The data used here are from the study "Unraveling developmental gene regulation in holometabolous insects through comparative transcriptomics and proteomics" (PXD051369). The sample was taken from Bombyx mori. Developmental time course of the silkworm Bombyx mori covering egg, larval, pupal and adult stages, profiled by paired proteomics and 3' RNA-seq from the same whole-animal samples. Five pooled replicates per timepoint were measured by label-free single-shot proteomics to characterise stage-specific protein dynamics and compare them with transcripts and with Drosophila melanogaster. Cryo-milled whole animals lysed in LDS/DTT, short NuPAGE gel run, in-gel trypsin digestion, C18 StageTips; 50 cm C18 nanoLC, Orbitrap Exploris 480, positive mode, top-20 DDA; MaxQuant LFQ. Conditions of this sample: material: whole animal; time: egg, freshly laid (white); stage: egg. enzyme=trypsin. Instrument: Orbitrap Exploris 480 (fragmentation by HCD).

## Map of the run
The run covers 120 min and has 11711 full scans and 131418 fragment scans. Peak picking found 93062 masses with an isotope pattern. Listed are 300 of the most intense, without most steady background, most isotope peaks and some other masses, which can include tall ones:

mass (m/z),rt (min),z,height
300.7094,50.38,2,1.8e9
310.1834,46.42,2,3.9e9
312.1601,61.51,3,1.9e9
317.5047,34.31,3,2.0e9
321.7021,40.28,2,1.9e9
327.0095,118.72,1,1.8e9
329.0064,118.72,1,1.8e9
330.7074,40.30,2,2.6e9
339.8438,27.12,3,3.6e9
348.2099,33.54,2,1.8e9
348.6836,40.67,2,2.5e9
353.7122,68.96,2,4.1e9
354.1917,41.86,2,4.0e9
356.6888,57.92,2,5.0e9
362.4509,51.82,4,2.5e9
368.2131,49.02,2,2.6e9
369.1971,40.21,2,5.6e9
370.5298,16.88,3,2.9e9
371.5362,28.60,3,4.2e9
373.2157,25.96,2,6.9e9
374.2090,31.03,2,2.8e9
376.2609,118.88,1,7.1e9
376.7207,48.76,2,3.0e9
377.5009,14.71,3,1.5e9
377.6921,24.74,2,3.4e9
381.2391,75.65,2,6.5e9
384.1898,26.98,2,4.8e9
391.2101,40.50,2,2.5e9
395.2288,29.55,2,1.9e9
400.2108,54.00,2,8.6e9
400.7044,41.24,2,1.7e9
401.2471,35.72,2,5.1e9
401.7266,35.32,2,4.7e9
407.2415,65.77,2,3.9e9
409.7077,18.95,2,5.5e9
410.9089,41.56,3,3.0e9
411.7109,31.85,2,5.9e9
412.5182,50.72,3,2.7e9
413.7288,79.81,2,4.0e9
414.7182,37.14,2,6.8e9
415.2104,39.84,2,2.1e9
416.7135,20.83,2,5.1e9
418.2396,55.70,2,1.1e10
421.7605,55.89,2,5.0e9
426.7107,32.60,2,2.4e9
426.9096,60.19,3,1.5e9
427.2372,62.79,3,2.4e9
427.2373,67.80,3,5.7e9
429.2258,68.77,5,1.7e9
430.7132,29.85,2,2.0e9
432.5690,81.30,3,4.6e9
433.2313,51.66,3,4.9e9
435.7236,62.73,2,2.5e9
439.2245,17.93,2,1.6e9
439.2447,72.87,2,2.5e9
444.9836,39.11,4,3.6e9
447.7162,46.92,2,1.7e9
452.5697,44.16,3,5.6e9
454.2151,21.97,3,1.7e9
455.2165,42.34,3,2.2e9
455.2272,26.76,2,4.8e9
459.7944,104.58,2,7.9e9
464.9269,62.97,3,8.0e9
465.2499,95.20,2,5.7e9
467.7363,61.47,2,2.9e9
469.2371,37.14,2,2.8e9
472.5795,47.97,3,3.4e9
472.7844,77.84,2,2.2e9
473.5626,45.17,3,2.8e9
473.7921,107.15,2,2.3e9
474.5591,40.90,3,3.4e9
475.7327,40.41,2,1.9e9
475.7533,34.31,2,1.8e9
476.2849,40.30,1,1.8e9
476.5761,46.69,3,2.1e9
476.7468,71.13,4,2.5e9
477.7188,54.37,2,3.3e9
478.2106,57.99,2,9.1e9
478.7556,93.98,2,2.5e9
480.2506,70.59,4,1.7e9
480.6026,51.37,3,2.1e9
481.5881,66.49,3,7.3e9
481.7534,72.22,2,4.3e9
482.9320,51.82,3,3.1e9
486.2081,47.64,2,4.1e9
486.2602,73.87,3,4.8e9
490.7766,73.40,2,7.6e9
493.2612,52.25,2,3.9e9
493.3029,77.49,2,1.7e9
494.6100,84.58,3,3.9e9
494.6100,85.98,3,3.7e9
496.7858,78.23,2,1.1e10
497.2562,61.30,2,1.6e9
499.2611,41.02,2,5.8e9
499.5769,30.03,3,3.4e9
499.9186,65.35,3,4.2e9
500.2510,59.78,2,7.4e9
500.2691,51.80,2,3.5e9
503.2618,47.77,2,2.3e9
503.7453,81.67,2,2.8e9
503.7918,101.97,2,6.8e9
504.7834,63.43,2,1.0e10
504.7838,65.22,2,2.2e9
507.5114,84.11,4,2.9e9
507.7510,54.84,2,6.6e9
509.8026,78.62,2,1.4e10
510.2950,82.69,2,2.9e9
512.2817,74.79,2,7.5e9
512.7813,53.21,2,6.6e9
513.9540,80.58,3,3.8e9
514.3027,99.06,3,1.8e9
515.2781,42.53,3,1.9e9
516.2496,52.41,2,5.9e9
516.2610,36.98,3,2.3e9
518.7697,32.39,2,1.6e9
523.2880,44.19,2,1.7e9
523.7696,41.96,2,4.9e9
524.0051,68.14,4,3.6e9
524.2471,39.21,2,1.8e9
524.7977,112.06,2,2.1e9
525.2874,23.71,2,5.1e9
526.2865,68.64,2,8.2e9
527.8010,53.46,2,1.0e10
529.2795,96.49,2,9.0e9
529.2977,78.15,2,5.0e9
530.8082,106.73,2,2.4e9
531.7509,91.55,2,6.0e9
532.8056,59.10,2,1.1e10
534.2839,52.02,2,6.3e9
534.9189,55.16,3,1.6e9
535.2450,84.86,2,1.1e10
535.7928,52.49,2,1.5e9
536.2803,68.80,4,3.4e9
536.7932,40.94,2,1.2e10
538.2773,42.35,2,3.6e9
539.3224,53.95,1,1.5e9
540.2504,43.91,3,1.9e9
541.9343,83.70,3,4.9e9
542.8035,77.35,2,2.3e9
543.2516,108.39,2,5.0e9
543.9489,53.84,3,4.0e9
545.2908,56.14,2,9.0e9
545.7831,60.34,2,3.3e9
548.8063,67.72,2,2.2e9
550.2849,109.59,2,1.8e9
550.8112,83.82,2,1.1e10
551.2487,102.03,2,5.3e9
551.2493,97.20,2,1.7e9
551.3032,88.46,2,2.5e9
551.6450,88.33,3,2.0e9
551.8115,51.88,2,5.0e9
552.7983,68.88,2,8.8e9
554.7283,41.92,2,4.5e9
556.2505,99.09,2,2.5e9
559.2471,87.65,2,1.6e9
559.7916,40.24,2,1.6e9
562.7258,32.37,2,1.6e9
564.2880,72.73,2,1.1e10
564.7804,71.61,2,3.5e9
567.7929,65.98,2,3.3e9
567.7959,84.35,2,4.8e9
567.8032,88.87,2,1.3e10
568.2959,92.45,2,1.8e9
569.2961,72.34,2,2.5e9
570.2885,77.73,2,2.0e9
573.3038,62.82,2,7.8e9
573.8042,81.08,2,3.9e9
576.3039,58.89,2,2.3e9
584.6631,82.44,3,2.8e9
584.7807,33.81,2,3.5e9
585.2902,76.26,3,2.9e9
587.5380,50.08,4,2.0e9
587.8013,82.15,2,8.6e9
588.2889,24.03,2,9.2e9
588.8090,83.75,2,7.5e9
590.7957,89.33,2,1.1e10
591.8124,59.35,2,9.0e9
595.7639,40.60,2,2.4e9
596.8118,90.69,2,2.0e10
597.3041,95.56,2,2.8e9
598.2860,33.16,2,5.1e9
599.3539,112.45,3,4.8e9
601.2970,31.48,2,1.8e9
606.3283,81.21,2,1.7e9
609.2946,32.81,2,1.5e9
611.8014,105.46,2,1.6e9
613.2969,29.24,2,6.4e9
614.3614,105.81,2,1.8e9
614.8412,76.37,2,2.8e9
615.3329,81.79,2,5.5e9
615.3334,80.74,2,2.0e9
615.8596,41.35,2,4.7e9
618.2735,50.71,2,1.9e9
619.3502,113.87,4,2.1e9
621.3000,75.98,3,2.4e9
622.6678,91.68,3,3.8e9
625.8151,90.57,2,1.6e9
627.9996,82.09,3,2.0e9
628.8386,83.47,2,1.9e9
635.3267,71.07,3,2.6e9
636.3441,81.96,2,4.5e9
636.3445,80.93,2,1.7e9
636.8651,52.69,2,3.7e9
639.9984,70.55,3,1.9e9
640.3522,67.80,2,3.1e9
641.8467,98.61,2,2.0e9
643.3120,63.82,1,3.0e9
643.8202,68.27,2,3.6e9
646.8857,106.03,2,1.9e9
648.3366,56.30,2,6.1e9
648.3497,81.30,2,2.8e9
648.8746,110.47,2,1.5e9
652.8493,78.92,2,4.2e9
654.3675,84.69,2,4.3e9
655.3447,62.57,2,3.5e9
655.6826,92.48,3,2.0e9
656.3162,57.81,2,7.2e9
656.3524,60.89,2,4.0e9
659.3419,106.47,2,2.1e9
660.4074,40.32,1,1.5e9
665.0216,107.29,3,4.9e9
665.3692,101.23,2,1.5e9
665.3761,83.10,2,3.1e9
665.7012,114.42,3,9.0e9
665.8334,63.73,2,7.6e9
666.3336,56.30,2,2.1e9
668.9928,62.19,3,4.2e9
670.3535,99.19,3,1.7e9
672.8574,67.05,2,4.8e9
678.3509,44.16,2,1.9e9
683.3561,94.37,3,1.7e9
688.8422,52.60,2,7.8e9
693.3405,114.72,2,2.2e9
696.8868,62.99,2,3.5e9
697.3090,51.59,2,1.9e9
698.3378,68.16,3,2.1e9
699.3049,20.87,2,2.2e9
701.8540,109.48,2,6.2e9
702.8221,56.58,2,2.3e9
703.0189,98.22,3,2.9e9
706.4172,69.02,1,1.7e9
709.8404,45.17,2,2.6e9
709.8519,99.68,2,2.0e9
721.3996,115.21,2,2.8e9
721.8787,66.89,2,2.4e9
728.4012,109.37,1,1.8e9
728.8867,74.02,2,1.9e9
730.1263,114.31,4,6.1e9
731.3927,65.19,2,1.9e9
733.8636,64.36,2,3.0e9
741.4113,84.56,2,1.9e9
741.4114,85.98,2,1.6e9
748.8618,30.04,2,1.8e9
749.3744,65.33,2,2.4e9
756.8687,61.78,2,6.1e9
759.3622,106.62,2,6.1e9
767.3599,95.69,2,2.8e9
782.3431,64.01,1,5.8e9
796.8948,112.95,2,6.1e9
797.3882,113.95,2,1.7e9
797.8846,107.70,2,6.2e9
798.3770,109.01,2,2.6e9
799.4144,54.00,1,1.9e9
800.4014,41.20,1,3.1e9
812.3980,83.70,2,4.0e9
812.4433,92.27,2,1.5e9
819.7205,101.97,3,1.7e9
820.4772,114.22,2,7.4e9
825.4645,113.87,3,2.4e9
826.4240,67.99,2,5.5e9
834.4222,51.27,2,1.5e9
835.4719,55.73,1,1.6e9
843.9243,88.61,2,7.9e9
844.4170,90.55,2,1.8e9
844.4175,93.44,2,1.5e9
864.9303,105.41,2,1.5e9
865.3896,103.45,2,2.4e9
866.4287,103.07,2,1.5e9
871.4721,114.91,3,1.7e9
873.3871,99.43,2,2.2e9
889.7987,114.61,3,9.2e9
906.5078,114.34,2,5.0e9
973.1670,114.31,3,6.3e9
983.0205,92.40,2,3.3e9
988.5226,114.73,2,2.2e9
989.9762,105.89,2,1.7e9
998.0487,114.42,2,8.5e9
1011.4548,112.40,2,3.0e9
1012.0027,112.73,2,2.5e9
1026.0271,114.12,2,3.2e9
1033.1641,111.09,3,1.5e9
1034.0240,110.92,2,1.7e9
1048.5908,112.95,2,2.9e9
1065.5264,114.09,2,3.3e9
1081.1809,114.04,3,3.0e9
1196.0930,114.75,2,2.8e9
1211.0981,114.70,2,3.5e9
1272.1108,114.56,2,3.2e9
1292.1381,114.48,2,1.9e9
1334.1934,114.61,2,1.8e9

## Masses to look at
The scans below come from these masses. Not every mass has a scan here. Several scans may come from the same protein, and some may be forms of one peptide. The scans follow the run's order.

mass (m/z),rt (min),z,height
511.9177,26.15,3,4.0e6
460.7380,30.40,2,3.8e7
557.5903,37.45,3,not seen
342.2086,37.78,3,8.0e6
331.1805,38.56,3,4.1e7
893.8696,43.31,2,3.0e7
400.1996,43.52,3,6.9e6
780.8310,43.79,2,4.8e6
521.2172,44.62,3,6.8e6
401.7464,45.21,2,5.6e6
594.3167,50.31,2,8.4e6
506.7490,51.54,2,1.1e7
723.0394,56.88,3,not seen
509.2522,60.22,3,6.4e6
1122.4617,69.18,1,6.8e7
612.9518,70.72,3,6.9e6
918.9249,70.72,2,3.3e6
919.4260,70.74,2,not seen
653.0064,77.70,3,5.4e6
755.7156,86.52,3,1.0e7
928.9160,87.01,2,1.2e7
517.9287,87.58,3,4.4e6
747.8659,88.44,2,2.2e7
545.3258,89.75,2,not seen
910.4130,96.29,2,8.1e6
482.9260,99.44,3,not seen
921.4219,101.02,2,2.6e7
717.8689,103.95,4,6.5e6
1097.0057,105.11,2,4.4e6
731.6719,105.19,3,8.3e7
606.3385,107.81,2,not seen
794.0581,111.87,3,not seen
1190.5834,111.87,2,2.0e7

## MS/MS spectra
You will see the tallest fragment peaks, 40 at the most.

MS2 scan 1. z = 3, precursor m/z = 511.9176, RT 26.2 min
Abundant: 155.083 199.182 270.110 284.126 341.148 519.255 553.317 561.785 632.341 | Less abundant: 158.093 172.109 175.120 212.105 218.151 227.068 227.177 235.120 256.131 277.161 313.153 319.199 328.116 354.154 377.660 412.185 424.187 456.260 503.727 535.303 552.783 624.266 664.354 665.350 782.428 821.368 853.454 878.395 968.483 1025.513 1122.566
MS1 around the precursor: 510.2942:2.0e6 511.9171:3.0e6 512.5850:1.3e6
Peak assignments: y2 +AK 218.151, y3 +T 319.199, y4 +H 456.260, y5 +P 553.317, y5 2+ 277.161, y7 +TQ 782.428, y8 +A 853.454, y9 +D 968.483, y10 +G 1025.513, y11 +P 1122.566, y11 2+ 561.785, b5 412.185, y5-H2O 535.303, y6-NH3 664.354, y11-H2O 2+ 552.783, int GPG 212.105, int PGD 270.110, int PGE 284.126, int GPGE 341.148
Proposed peptides:
1) AGPGEPGDATQPHTAK (0.99)

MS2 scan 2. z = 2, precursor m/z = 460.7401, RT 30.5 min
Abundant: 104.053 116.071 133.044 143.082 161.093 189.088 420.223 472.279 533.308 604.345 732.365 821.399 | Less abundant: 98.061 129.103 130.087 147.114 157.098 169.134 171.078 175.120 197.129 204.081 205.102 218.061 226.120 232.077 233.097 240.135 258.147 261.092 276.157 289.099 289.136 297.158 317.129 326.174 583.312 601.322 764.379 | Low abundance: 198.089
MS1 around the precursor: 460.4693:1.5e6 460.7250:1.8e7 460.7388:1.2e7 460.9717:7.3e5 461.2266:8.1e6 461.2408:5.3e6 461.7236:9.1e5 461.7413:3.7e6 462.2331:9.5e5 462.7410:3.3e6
Peak assignments: y1 +R 175.120, y4 +GTS 420.223, y5 +I 533.308, y6 +A 604.345, y7 +C(+57.02) 764.379, y8 +G 821.399, b2 +VG 157.098, b3 +C(+57.02) 317.129, a2 129.103, a3 289.136, int GC(+57.02)A 289.099, immonium C(cam) 133.044
Proposed peptides:
1) VGC(+57.02)AIGTSR (0.90)

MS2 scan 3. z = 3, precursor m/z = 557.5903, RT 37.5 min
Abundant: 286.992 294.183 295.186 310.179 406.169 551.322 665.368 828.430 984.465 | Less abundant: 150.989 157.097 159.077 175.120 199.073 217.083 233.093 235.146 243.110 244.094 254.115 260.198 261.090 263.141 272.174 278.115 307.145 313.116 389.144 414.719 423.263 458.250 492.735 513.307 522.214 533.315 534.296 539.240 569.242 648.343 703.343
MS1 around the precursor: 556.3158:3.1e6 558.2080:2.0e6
Peak assignments: y2 +C(+57.02)K 307.145, y8 984.465, y8 2+ 492.735
Proposed peptides:
1) AGVGDASEPTDNHLC(+57.02)K (0.60)

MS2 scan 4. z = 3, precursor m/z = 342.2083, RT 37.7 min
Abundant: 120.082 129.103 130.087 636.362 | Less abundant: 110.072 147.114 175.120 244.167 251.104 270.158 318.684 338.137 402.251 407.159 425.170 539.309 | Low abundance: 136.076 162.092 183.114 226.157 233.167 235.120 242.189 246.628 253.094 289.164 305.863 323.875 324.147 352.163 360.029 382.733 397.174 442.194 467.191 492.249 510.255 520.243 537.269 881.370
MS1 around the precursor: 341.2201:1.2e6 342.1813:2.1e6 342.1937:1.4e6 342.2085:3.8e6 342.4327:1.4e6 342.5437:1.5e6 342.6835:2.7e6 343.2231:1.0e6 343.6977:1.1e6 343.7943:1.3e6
Peak assignments: y1 +R 175.120, y2 +N 289.164, y3 +I 402.251, y4 +H 539.309, y4 2+ 270.158, y5 +P 636.362, y5 2+ 318.684, y6 2+ +K 382.733, a2 233.167, int KP 226.157, int PH 235.120, int LK 242.189, immonium H 110.072, immonium F 120.082
Proposed peptides:
1) FLKPHINR (0.99)

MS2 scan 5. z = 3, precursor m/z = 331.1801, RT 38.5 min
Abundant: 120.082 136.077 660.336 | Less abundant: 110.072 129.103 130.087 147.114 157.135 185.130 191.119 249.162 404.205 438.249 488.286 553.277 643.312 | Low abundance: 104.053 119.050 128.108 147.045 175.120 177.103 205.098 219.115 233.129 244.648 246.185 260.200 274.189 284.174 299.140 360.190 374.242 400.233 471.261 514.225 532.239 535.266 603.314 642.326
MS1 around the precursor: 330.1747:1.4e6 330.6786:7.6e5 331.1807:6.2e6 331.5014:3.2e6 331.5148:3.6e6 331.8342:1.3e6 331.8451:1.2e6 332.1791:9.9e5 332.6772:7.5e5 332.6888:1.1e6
Peak assignments: y1 +K 147.114, y2 +V 246.185, y3 +Q 374.242, y4 +N 488.286, y4 2+ 244.648, y1-H2O 129.103, y1-NH3 130.087, y4-NH3 471.261
Proposed peptides:
1) SVQSTNQVK selected as M+1 (0.55)

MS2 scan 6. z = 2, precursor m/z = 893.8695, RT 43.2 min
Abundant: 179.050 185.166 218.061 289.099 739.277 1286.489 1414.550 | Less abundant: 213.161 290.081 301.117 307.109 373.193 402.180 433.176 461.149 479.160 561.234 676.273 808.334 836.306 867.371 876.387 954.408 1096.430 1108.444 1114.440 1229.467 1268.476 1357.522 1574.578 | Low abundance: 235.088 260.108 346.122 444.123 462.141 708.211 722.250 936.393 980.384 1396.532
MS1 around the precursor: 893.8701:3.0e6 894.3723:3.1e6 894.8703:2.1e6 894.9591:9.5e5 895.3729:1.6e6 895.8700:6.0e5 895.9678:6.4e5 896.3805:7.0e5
Peak assignments: y1 +C(+57.02) 179.050, y2 +Q 307.109, y4 +GD 479.160, y6 +PY 739.277, y7 +K 867.371, y8 +S 954.408, y9 +C(+57.02) 1114.440, y10 +D 1229.467, y11 +G 1286.489, y12 +A 1357.522, y13 +G 1414.550, y14 +C(+57.02) 1574.578, b2 +LV 213.161, b3 +C(+57.02) 373.193, y2-H2O 289.099, y2-NH3 290.081, y4-H2O 461.149, y6-NH3 722.250, y8-H2O 936.393, y9-H2O 1096.430, y11-H2O 1268.476, y13-H2O 1396.532, a2 185.166, int C(+57.02)G 218.061, int VC(+57.02) 260.108, int GDQ 301.117, int C(+57.02)GAG 346.122, int PYGD 433.176, int PYGDQ 561.234
Proposed peptides:
1) LVC(+57.02)GAGDC(+57.02)SKPYGDQC(+57.02) (0.99)

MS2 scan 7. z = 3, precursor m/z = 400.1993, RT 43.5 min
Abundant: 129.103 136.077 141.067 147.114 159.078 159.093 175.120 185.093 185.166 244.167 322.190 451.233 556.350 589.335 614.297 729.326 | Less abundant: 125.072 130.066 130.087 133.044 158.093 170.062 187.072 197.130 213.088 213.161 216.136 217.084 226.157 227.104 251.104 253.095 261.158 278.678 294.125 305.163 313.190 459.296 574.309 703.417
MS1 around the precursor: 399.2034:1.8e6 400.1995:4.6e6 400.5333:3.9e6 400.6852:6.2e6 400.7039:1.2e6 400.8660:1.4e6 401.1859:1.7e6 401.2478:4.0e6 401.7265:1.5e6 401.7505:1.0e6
Peak assignments: y1 +K 147.114, y2 +P 244.167, y4 +SK 459.296, y5 +P 556.350, y5 2+ 278.678, b2 +DP 213.088, y1-H2O 129.103, y1-NH3 130.087, y2-H2O 226.157, a2 185.093, int PSK 313.190, immonium W 159.093
Proposed peptides:
1) DPWDEPSKPK (0.99)

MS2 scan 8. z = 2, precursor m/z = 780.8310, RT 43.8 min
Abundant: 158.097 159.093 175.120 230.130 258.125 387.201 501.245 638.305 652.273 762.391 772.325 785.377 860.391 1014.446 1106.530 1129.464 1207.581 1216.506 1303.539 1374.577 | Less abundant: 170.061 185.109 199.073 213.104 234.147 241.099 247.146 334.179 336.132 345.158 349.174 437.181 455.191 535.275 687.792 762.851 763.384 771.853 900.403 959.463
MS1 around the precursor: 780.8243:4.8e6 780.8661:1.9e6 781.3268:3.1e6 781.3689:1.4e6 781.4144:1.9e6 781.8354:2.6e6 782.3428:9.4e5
Peak assignments: y1 +R 175.120, y3 +PD 387.201, y4 +N 501.245, y5 +H 638.305, y6 +F 785.377, y7 +D 900.403, y8 +N 1014.446, y9 +D 1129.464, y10 +S 1216.506, y11 +S 1303.539, y11 2+ 652.273, y12 +A 1374.577, y12 2+ 687.792, b2 +WA 258.125, b3 +S 345.158, a2 230.130, prec-NH3 2+ 772.325, immonium W 159.093
Proposed peptides:
1) WASSDNDFHNPDR (0.99)

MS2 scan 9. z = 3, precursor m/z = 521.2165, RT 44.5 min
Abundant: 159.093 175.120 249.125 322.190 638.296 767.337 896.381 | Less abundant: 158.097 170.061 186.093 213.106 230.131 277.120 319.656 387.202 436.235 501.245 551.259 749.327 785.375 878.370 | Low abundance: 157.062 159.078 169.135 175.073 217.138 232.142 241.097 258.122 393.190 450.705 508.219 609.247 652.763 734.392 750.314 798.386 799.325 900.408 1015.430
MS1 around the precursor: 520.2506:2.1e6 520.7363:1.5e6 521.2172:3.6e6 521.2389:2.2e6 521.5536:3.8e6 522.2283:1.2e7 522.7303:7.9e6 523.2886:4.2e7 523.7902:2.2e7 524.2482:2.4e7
Compared with scan 8, this peptide measures about 0.98 Da heavier. The peaks in common include scan 8's y1, y3, y4, y6 and y7. Shifted by that mass, divided by the ion's charge: that scan's y8 to 1015.430, y11 2+ to 652.763.
Peak assignments: y1 +R 175.120, y3 +PD 387.202, y4 +N 501.245, y5 2+ +H 319.656, y6 +F 785.375, y6 2+ 393.190, y7 +D 900.408, y7 2+ 450.705, y8 +N(+0.98) 1015.430, y8 2+ 508.219, y10 2+ +SD 609.247, y11 2+ +S 652.763, a2 230.131, immonium W 159.093
Proposed peptides:
1) WASSDN(+0.98)DFHNPDR (0.99)

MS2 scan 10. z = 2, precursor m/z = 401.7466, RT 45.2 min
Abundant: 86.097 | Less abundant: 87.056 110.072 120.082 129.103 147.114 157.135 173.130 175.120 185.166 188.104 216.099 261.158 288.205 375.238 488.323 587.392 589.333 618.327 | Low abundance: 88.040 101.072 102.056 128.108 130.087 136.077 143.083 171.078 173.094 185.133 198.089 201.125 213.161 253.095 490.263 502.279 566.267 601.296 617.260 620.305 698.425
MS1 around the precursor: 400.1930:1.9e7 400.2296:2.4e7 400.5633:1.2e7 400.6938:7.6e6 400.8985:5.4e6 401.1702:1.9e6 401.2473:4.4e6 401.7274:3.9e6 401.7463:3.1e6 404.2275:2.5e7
Peak assignments: y1 +R 175.120, y3 +TV 375.238, y4 +L 488.323, y5 +V 587.392, b2 +NT 216.099, b2-H2O 198.089, a1 87.056, a2 188.104, int TV-CO 173.130, int VL-CO 185.166, int TV 201.125, int VL 213.161, immonium L/I 86.097
Proposed peptides:
1) NTVLTVR (0.70)

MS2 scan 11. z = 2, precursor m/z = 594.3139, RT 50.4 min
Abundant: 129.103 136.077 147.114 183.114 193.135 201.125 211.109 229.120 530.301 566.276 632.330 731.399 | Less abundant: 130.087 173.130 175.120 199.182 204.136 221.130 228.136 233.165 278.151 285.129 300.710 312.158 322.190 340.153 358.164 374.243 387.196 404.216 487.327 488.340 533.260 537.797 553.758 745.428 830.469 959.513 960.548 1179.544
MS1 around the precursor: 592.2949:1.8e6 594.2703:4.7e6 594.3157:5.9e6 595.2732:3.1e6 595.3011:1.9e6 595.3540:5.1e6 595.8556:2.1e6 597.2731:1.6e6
Peak assignments: y1 +K 147.114, y3 +QE 404.216, y4 +E 533.260, y5 +V 632.330, y6 +V 731.399, y7 +V 830.469, y8 +E 959.513, b2 +EV 229.120, b3 +E 358.164, y1-H2O 129.103, y1-NH3 130.087, b2-H2O 211.109, b3-H2O 340.153, a2 201.125
Proposed peptides:
1) EVEVVVEQEK (0.99)

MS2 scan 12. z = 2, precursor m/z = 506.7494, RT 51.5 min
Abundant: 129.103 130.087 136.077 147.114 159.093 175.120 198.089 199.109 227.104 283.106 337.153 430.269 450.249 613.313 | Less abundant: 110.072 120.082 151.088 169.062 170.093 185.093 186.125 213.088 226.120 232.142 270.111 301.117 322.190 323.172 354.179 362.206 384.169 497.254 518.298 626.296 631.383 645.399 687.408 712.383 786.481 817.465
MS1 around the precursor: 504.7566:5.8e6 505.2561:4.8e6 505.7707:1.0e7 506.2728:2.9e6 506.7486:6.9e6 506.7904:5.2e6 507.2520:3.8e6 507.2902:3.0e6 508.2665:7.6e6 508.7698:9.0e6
Peak assignments: y1 +R 175.120, y2 +F 322.190, y3 +Q 450.249, y4 +Y 613.313, y5 +V 712.383, b3 +EGN 301.117, b2-H2O 169.062, b3-H2O 283.106, immonium F 120.082, immonium Y 136.077
Proposed peptides:
1) EGNVYQFR (0.99)

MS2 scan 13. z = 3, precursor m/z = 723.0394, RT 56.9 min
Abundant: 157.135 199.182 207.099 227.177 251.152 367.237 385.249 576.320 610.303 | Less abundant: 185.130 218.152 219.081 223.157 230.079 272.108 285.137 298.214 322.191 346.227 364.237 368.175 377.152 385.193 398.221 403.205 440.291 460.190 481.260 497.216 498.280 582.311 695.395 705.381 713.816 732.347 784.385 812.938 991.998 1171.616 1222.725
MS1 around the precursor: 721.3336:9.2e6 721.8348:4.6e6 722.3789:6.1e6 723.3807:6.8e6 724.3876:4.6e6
Peak assignments: y2 +AK 218.152, y11 1222.725, y15 2+ 812.938, y18 2+ +NDE 991.998, b2 +AI 185.130, y9-NH3 2+ 498.280, a2 157.135
Proposed peptides:
1) AINDEGESEPLKTDHSIIAK (0.60)

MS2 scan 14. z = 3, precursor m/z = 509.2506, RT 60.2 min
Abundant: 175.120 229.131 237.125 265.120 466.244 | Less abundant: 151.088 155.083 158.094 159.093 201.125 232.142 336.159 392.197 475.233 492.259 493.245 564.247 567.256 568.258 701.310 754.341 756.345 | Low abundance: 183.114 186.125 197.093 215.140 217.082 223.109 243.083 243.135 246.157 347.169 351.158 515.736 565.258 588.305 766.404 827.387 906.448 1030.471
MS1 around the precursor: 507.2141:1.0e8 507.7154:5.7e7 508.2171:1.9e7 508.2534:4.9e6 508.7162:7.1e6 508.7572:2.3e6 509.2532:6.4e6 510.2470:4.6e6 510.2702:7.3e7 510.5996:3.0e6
Peak assignments: y5 564.247, y6 +H 701.310, y6 2+ 351.158, y9 +TDI 1030.471, y9 2+ 515.736, b2 +GP 155.083
Proposed peptides:
1) GPLEVTDIHAEGC(+57.02)K (0.90)

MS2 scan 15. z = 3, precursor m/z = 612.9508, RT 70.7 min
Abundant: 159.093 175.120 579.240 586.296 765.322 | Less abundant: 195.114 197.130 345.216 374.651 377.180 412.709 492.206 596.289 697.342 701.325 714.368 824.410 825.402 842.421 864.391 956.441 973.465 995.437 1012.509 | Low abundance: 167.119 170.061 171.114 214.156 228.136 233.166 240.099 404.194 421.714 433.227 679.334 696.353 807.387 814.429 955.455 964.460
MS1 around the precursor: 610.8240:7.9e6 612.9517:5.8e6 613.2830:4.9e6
Peak assignments: y1 +R 175.120, y3 +SD 377.180, y4 +D 492.206, y5 +S 579.240, y6 +W 765.322, y7 +V 864.391, y8 +M 995.437, b6 714.368, b7 +Q 842.421, b7 2+ 421.714, b8 +M 973.465, y6-NH3 2+ 374.651, b4-NH3 433.227, b5-NH3 596.289, b6-H2O 696.353, b6-NH3 697.342, b7-H2O 824.410, b7-NH3 825.402, b7-H2O 2+ 412.709, b8-H2O 955.455, b8-NH3 956.441, a2 214.156, a7 814.429, immonium W 159.093
Proposed peptides:
1) QIAHYTQMVWSDSDR (0.99)

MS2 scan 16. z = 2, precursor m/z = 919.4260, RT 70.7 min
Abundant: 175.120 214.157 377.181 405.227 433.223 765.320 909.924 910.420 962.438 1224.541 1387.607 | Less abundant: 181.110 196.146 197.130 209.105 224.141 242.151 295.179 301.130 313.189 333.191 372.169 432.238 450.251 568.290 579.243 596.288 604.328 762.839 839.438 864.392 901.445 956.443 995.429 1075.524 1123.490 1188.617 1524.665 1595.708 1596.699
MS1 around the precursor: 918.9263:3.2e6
Peak assignments: y1 +R 175.120, y3 +SD 377.181, y5 +SD 579.243, y6 +W 765.320, y7 +V 864.392, y8 +M 995.429, y9 +Q 1123.490, y10 +T 1224.541, y11 +Y 1387.607, y12 +H 1524.665, y12 2+ 762.839, y13 +A 1595.708, b2 +QI 242.151, b3 +A 313.189, b4 +H 450.251, b2-H2O 224.141, b3-H2O 295.179, b4-H2O 432.238, b4-NH3 433.223, b5-NH3 596.288, b8-NH3 956.443, a2 214.157, prec-H2O 2+ 909.924, prec-NH3 2+ 910.420, int AH-CO 181.110, int AH 209.105, int HY 301.130, int AHY 372.169, y13 isotope 1596.699
Proposed peptides:
1) QIAHYTQMVWSDSDR selected as M+1 (0.99)

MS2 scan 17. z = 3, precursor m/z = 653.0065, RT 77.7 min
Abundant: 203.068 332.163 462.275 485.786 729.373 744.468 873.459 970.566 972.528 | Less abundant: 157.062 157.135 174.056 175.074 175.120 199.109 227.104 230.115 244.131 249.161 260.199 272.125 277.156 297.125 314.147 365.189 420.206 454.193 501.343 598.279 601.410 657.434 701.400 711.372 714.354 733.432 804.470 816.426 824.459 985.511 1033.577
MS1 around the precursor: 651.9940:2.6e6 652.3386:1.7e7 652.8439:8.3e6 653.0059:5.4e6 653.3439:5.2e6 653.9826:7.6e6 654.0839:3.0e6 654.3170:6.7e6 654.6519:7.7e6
Peak assignments: y6 729.373, y6 2+ 365.189, b6 714.354, b9 +ITG 985.511
Proposed peptides:
1) KPLEMDITGLEPGHQYK selected as M+1 (0.50)

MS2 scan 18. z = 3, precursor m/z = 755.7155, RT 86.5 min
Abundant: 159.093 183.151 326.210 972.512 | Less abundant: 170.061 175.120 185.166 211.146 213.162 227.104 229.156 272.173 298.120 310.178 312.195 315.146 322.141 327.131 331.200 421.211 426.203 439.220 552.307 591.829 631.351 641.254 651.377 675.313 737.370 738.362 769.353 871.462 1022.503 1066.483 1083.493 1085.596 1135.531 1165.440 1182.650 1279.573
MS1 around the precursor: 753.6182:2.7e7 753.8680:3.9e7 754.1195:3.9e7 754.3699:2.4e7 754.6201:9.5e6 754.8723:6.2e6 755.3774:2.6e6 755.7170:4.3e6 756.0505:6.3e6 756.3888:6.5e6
Peak assignments: y2 +YK 310.178, y3 +E 439.220, y4 +I 552.307, y5 +V 651.377, y7 +GY 871.462, y8 +T 972.512, y9 +I 1085.596, y10 +P 1182.650, y10 2+ 591.829, b2 +WQ 315.146, b10 1083.493, y3-H2O 421.211, b2-NH3 298.120, int PIT 312.195, int TGY 322.141, int PITGYV 631.351, immonium W 159.093
Proposed peptides:
1) WQKPENDGGAPITGYVIEYK (0.90)

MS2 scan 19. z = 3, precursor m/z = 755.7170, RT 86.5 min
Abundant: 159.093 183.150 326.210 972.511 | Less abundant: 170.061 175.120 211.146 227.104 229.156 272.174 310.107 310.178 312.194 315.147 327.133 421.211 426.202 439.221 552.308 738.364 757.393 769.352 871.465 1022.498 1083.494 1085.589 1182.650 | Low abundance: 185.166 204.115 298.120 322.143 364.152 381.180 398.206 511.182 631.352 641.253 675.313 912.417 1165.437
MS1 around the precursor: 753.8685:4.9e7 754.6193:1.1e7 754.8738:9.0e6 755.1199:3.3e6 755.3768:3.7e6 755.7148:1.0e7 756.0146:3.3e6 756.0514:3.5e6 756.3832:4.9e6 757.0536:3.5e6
The same precursor as scan 18 and at about the same time. Shared peaks include scan 18's b10, y2, y3, y4, y7, y8, y9 and y10.
Peak assignments: y2 +YK 310.178, y3 +E 439.221, y4 +I 552.308, y7 +GYV 871.465, y8 +T 972.511, y9 +I 1085.589, y10 +P 1182.650, b2 +WQ 315.147, b10 1083.494, y3-H2O 421.211, b2-NH3 298.120, int PIT 312.194, int TGY 322.143, int PITGYV 631.352, immonium W 159.093
Proposed peptides:
1) WQKPENDGGAPITGYVIEYK (0.90)

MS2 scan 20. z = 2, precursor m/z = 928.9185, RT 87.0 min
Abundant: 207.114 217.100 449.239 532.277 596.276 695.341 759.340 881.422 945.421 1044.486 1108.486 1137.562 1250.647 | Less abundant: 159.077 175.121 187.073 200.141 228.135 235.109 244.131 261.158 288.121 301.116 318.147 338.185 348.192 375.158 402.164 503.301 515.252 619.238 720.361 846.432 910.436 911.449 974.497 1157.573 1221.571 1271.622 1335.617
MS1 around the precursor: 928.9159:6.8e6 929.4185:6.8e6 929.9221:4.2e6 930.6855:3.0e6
Peak assignments: y2 +NK 261.158, y3 +S 348.192, y4 +T 449.239, y5 +M(+15.99) 596.276, y6 +Y 759.340, y7 +W 945.421, y8 +Y 1108.486, y9 +L 1221.571, y10 +N 1335.617, b2 +FS 235.109, y2-NH3 244.131, y5-CH4SO 532.277, y6-CH4SO 695.341, y7-CH4SO 881.422, y8-CH4SO 1044.486, y9-CH4SO 1157.573, y10-CH4SO 1271.622, b2-H2O 217.100, b3-H2O 318.147, b6-NH3 619.238, a2 207.114, int TG 159.077, int GE 187.073, int NL-CO 200.141, int NL 228.135, int TGE 288.121, int GEN 301.116, int TGEN 402.164
Proposed peptides:
1) FSTGENLYWYM(+15.99)TSNK (0.99)

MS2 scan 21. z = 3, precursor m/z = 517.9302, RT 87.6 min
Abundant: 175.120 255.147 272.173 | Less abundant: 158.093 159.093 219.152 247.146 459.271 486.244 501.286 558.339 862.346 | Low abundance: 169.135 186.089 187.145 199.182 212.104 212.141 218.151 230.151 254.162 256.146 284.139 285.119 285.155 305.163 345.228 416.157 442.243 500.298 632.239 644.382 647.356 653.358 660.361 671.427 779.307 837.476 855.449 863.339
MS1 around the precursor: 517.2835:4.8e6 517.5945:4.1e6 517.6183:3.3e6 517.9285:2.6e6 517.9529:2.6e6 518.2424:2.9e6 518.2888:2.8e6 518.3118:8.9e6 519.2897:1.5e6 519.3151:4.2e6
Peak assignments: y1 +R 175.120, y3 +AV 345.228, y4 +N 459.271, y5 +V 558.339, y6 +I 671.427, b3 +DYH 416.157, b5 +TD 632.239, b6 +F 779.307, y1-NH3 158.093, y4-NH3 442.243, b7-H2O 862.346
Proposed peptides:
1) DYHTDFTIVNAVR selected as M+1 (0.99)

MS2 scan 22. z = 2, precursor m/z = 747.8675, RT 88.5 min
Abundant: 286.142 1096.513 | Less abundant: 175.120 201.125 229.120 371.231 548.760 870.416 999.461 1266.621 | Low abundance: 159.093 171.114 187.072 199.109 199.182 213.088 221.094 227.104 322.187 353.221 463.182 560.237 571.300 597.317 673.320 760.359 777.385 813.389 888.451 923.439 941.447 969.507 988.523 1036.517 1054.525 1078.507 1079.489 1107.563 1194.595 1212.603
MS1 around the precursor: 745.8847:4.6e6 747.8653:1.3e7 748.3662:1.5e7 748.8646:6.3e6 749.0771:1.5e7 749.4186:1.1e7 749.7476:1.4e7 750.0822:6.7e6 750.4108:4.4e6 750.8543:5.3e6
Peak assignments: y1 +R 175.120, y2 +F 322.187, y4 +FQ 597.317, y6 +SE 813.389, y7 +G 870.416, y8 +E 999.461, y9 +P 1096.513, y9 2+ 548.760, y11 +GL 1266.621, b2 +VE 229.120, b3 +G 286.142, y9-H2O 1078.507, y9-NH3 1079.489, a2 201.125, int GL 171.114, int EG 187.072, int PE-CO 199.109, int PE 227.104
Proposed peptides:
1) VEGLPEGSEFQFR (0.99)

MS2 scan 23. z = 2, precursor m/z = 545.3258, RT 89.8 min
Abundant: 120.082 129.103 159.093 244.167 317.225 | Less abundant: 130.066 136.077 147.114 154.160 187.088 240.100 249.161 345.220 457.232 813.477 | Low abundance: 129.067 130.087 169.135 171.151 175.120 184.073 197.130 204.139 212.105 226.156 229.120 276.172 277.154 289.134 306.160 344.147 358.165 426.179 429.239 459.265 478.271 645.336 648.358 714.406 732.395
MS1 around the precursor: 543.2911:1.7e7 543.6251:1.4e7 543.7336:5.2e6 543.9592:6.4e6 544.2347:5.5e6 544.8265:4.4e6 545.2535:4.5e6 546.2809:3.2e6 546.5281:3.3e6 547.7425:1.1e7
Peak assignments: y1 +K 147.114, y2 +P 244.167, y6 714.406, y7 +V 813.477, b2 +FK 276.172, b6 732.395, y1-H2O 129.103, y1-NH3 130.087, y2-H2O 226.156, int VED 344.147, int EDL 358.165, int VEDL 457.232, immonium F 120.082
Proposed peptides:
1) FKVEDLIPK selected as M+1 (0.99)

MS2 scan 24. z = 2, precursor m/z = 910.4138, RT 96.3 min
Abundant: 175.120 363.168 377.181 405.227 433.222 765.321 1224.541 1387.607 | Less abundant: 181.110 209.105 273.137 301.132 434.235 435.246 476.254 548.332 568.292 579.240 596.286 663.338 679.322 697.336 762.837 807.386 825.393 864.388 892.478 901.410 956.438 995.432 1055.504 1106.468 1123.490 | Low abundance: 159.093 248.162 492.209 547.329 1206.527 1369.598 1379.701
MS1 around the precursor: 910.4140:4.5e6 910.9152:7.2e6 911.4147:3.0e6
Compared with scan 15, the neutral mass is about 17.02 Da lighter. The peaks in common include scan 15's y1, y3, y4, y5, y6, y7 and y8. Moved by the same mass: that scan's b6 to 697.336, b7 to 825.393, b8 to 956.438.
Peak assignments: y1 +R 175.120, y3 +SD 377.181, y4 +D 492.209, y5 +S 579.240, y6 +W 765.321, y7 +V 864.388, y8 +M 995.432, y9 +Q 1123.490, y10 +T 1224.541, y11 +Y 1387.607, y12 2+ +H 762.837, b4 433.222, b5 +Y 596.286, b6 +T 697.336, b7 +Q 825.393, b8 +M 956.438, b9 +V 1055.504, y9-NH3 1106.468, y10-H2O 1206.527, y11-H2O 1369.598, b6-H2O 679.322, b7-H2O 807.386, a4 405.227, a5 568.292, prec-H2O 2+ 901.410, int AH-CO 181.110, int AH 209.105, int HY-CO 273.137, int HY 301.132, immonium W 159.093
Proposed peptides:
1) (-17.03)-QIAHYTQMVWSDSDR (0.99)

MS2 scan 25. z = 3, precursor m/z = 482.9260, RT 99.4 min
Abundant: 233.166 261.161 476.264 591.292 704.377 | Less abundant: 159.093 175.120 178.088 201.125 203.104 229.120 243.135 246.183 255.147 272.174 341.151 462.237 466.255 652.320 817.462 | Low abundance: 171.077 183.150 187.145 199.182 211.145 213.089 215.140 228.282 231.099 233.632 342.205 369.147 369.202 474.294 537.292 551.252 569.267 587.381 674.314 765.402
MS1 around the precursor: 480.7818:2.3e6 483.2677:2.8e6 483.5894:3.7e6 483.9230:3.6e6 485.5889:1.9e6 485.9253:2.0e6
Peak assignments: y2 +VK 246.183, y4 +EV 474.294, y5 +I 587.381, b4 462.237, b6 +PD 674.314, immonium W 159.093
Proposed peptides:
1) DKFAPDWIEVVK (0.90)

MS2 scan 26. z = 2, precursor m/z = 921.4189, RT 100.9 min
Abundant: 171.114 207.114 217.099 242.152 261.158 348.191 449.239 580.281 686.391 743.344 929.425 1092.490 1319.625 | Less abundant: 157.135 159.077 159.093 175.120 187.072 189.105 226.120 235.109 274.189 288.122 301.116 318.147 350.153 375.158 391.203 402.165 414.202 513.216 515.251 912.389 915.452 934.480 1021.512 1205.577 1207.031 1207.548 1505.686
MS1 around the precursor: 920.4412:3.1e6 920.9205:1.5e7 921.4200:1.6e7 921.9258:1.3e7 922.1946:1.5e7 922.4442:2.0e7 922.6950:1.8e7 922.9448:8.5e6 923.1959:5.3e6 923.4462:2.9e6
Peak assignments: y2 +NK 261.158, y3 +S 348.191, y4 +T 449.239, y5 +M 580.281, y6 +Y 743.344, y7 +W 929.425, y8 +Y 1092.490, y9 +L 1205.577, y10 +N 1319.625, y12 +GE 1505.686, b2 +FS 235.109, b2-H2O 217.099, b3-H2O 318.147, a2 207.114, int TG 159.077, int GE 187.072, int TGE 288.122, int GEN 301.116, int YW 350.153, int NLY 391.203, int TGEN 402.165, int GENL 414.202, int YWY 513.216, immonium W 159.093
Proposed peptides:
1) FSTGENLYWYMTSNK selected as M+1 (0.99)

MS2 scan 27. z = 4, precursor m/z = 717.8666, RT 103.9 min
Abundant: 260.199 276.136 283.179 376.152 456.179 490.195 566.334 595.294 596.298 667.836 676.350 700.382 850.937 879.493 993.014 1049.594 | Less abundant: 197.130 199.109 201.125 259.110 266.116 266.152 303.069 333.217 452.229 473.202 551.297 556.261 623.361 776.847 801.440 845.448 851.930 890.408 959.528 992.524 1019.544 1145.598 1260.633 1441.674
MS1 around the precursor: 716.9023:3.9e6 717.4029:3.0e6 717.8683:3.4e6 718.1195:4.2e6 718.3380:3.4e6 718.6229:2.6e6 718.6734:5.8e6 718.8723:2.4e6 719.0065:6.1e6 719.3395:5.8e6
Peak assignments: y2 +LK 260.199, y8 959.528, y9 +W 1145.598, y10 +D 1260.633, y14 2+ 850.937, y17 2+ +PSV 992.524, b4 490.195, int PGK 283.179, int PYD 376.152, int PGKPSV 566.334
Proposed peptides:
1) NPYDIPGKPSVPTLEDWDVDRVDLK (0.90)

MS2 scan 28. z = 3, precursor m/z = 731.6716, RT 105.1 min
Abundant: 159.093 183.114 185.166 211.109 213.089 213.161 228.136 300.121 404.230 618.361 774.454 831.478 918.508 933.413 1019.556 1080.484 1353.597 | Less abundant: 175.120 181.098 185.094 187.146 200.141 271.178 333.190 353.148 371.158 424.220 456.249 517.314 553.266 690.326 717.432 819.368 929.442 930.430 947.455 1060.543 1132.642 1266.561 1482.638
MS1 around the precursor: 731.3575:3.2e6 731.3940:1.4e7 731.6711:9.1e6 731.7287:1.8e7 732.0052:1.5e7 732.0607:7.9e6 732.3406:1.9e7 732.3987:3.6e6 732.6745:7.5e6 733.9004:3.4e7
Peak assignments: y3 +NYK 424.220, y4 +E 553.266, y5 +H 690.326, y6 +E 819.368, y7 +N 933.413, y8 +F 1080.484, y9 +W 1266.561, y10 +S 1353.597, y11 +E 1482.638, b2 +IN 228.136, b2-NH3 211.109, a2 200.141, int PDS 300.121, int PDSA 371.158, immonium W 159.093
Proposed peptides:
1) INPDSALESWFNEHENYK (0.99)
Looks chimeric with: IVAGFENESLLTSGGVTIAGTR, 3+, precursor 731.39. Ions: y1 175.120, b2 213.161, y3 333.190, y4 404.230, y5 517.314, y6 618.361, y7 717.432, y8 774.454, y9 831.478, y10 918.508, b9 947.455, y11 1019.556, b10 1060.543, y12 1132.642

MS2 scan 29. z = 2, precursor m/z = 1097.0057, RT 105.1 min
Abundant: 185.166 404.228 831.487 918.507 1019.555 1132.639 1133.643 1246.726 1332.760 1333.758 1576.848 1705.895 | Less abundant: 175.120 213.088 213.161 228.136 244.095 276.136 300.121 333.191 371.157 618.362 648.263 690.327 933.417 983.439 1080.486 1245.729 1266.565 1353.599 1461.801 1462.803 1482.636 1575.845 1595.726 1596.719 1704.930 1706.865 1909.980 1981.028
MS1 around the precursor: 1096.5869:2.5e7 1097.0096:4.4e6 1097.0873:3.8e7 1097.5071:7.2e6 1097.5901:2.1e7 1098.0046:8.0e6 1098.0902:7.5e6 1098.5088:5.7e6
Same neutral mass as scan 28, in a different charge state and at about the same time. Shared peaks include that scan's b2, y5, y7, y8, y9, y10 and y11.
Peak assignments: y5 690.327, y7 +NE 933.417, y8 +F 1080.486, y9 +W 1266.565, y10 +S 1353.599, y11 +E 1482.636, y12 +L 1595.726, y16 2+ 983.439, b2 +IN 228.136, y12 isotope 1596.719
Proposed peptides:
1) INPDSALESWFNEHENYK (0.90)

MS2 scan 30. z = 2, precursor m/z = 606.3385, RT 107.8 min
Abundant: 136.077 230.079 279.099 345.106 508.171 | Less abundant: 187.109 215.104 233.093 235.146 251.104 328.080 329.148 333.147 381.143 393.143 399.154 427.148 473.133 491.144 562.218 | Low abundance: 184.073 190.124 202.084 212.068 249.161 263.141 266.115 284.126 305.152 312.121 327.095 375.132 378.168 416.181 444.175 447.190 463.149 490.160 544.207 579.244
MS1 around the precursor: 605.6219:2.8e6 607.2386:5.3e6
Peak assignments: a2 249.161, immonium Y 136.077
Proposed peptides:
1) LYEIIEYLR (0.50)

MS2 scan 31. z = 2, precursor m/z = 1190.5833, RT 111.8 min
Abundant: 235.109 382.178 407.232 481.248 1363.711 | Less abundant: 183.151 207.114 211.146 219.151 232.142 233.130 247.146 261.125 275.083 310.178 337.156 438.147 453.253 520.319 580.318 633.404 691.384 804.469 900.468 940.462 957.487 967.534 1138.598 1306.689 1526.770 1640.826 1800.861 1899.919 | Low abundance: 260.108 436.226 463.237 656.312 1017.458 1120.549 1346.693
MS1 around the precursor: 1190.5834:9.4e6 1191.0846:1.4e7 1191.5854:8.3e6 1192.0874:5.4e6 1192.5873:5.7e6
Peak assignments: y2 +YK 310.178, y3 +P 407.232, y4 +I 520.319, y6 +GN 691.384, y7 +L 804.469, y8 +Y 967.534, y10 +GN 1138.598, y12 +PA 1306.689, y13 +G 1363.711, y14 +Y 1526.770, y15 +N 1640.826, y16 +C(+57.02) 1800.861, y17 +V 1899.919, b2 +SF 235.109, b3 +F 382.178, b4 +V 481.248, b5 +V 580.318, b8 +C(+57.02)NY 1017.458, y13-NH3 1346.693, b4-H2O 463.237, a2 207.114, a4 453.253, int IP-CO 183.151, int IP 211.146, int FV-CO 219.151, int PY-CO 233.130, int FV 247.146, int VC(+57.02) 260.108, int PY 261.125, int C(+57.02)N 275.083, int C(+57.02)NY 438.147
Proposed peptides:
1) SFFVVC(+57.02)NYGPAGNYLGNIPYK (0.99)

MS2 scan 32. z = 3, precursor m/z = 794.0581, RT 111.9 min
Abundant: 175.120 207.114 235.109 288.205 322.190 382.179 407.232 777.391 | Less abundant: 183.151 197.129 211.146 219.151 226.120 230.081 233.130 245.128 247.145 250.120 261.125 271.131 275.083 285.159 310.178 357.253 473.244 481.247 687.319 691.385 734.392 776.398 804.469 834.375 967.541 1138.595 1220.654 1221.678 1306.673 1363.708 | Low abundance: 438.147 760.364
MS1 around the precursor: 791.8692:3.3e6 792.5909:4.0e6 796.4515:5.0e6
Same neutral mass as scan 31, in a different charge state and at about the same time. The peaks in common include scan 31's b4, y2, y3, y6, y7, y8, y10 and y13.
Peak assignments: y2 +YK 310.178, y3 +P 407.232, y6 +GNI 691.385, y7 +L 804.469, y8 +Y 967.541, y10 +GN 1138.595, y13 +GPA 1363.708, b2 +SF 235.109, b3 +F 382.179, b4 +V 481.247, a2 207.114, int GPA 226.120, int LGN 285.159, int C(+57.02)NY 438.147
Proposed peptides:
1) SFFVVC(+57.02)NYGPAGNYLGNIPYK (0.99)

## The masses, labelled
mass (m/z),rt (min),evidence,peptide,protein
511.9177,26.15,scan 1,AGPGEPGDATQPHTAK,Hemolin (A0A8R2M820)
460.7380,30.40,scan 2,VGC(+57.02)AIGTSR,SCP-related protein (Q152R4)
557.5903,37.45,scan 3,AGVGDASEPTDNHLC(+57.02)K (uncertain),"Hemolin (A0A8R2M820), if the peptide is right"
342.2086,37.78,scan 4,FLKPHINR,Hemolin (A0A8R2M820)
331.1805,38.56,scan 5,SVQSTNQVK selected as M+1 (uncertain),-
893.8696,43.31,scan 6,LVC(+57.02)GAGDC(+57.02)SKPYGDQC(+57.02),SCP-related protein (Q152R4)
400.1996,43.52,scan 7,DPWDEPSKPK,Hemolin (A0A8R2M820)
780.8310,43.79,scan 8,WASSDNDFHNPDR,SCP-related protein (Q152R4)
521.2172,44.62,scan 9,WASSDN(+0.98)DFHNPDR,SCP-related protein (Q152R4)
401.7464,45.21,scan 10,NTVLTVR (uncertain),"Hemolin (A0A8R2M820), if the peptide is right"
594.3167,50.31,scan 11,EVEVVVEQEK,Hemolin (A0A8R2M820)
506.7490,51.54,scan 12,EGNVYQFR,Hemolin (A0A8R2M820)
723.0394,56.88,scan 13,AINDEGESEPLKTDHSIIAK (uncertain),"Hemolin (A0A8R2M820), if the peptide is right"
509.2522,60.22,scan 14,GPLEVTDIHAEGC(+57.02)K,Hemolin (A0A8R2M820)
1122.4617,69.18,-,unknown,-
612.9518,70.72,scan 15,QIAHYTQMVWSDSDR,SCP-related protein (Q152R4)
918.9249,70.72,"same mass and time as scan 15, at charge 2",QIAHYTQMVWSDSDR,SCP-related protein (Q152R4)
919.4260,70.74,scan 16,QIAHYTQMVWSDSDR selected as M+1,SCP-related protein (Q152R4)
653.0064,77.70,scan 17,KPLEMDITGLEPGHQYK selected as M+1 (uncertain),"Hemolin (A0A8R2M820), if the peptide is right"
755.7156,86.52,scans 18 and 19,WQKPENDGGAPITGYVIEYK,Hemolin (A0A8R2M820)
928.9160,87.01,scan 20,FSTGENLYWYM(+15.99)TSNK,SCP-related protein (Q152R4)
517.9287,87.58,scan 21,DYHTDFTIVNAVR selected as M+1,Hemolin (A0A8R2M820)
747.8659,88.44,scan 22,VEGLPEGSEFQFR,Hemolin (A0A8R2M820)
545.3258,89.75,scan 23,FKVEDLIPK selected as M+1,Hemolin (A0A8R2M820)
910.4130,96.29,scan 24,(-17.03)-QIAHYTQMVWSDSDR,SCP-related protein (Q152R4)
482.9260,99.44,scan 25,DKFAPDWIEVVK,Hemolin (A0A8R2M820)
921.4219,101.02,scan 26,FSTGENLYWYMTSNK selected as M+1,SCP-related protein (Q152R4)
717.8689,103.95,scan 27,NPYDIPGKPSVPTLEDWDVDRVDLK,Hemolin (A0A8R2M820)
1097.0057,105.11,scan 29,INPDSALESWFNEHENYK,SCP-related protein (Q152R4)
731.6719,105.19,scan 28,INPDSALESWFNEHENYK,SCP-related protein (Q152R4)
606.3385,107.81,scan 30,LYEIIEYLR (uncertain),"RAD50-interacting protein 1 (A0A8R1WGK1), if the peptide is right"
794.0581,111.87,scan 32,SFFVVC(+57.02)NYGPAGNYLGNIPYK,SCP-related protein (Q152R4)
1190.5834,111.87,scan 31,SFFVVC(+57.02)NYGPAGNYLGNIPYK,SCP-related protein (Q152R4)

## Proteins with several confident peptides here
- Scans 1, 4, 7, 11, 12, 14, 18, 19, 21, 22, 23, 25 and 27: 12 peptides of Hemolin (A0A8R2M820). These scans cover residues 3017-3026, 3126-3134, 3163-3172, 3188-3207, 3506-3517, 3621-3633, 3667-3680, 3826-3838, 4055-4079, 4125-4132, 4139-4154 and 4157-4164 of its 9878 residues. Scans 3, 10, 13 and 17 may belong here too.
- Scans 2, 6, 8, 9, 15, 16, 20, 24, 26, 28, 29, 31 and 32: 7 peptides of SCP-related protein (733073, Q152R4). These scans cover residues 74-86, 93-107, 111-128, 144-167, 173-193 and 201-216 of its 216 residues.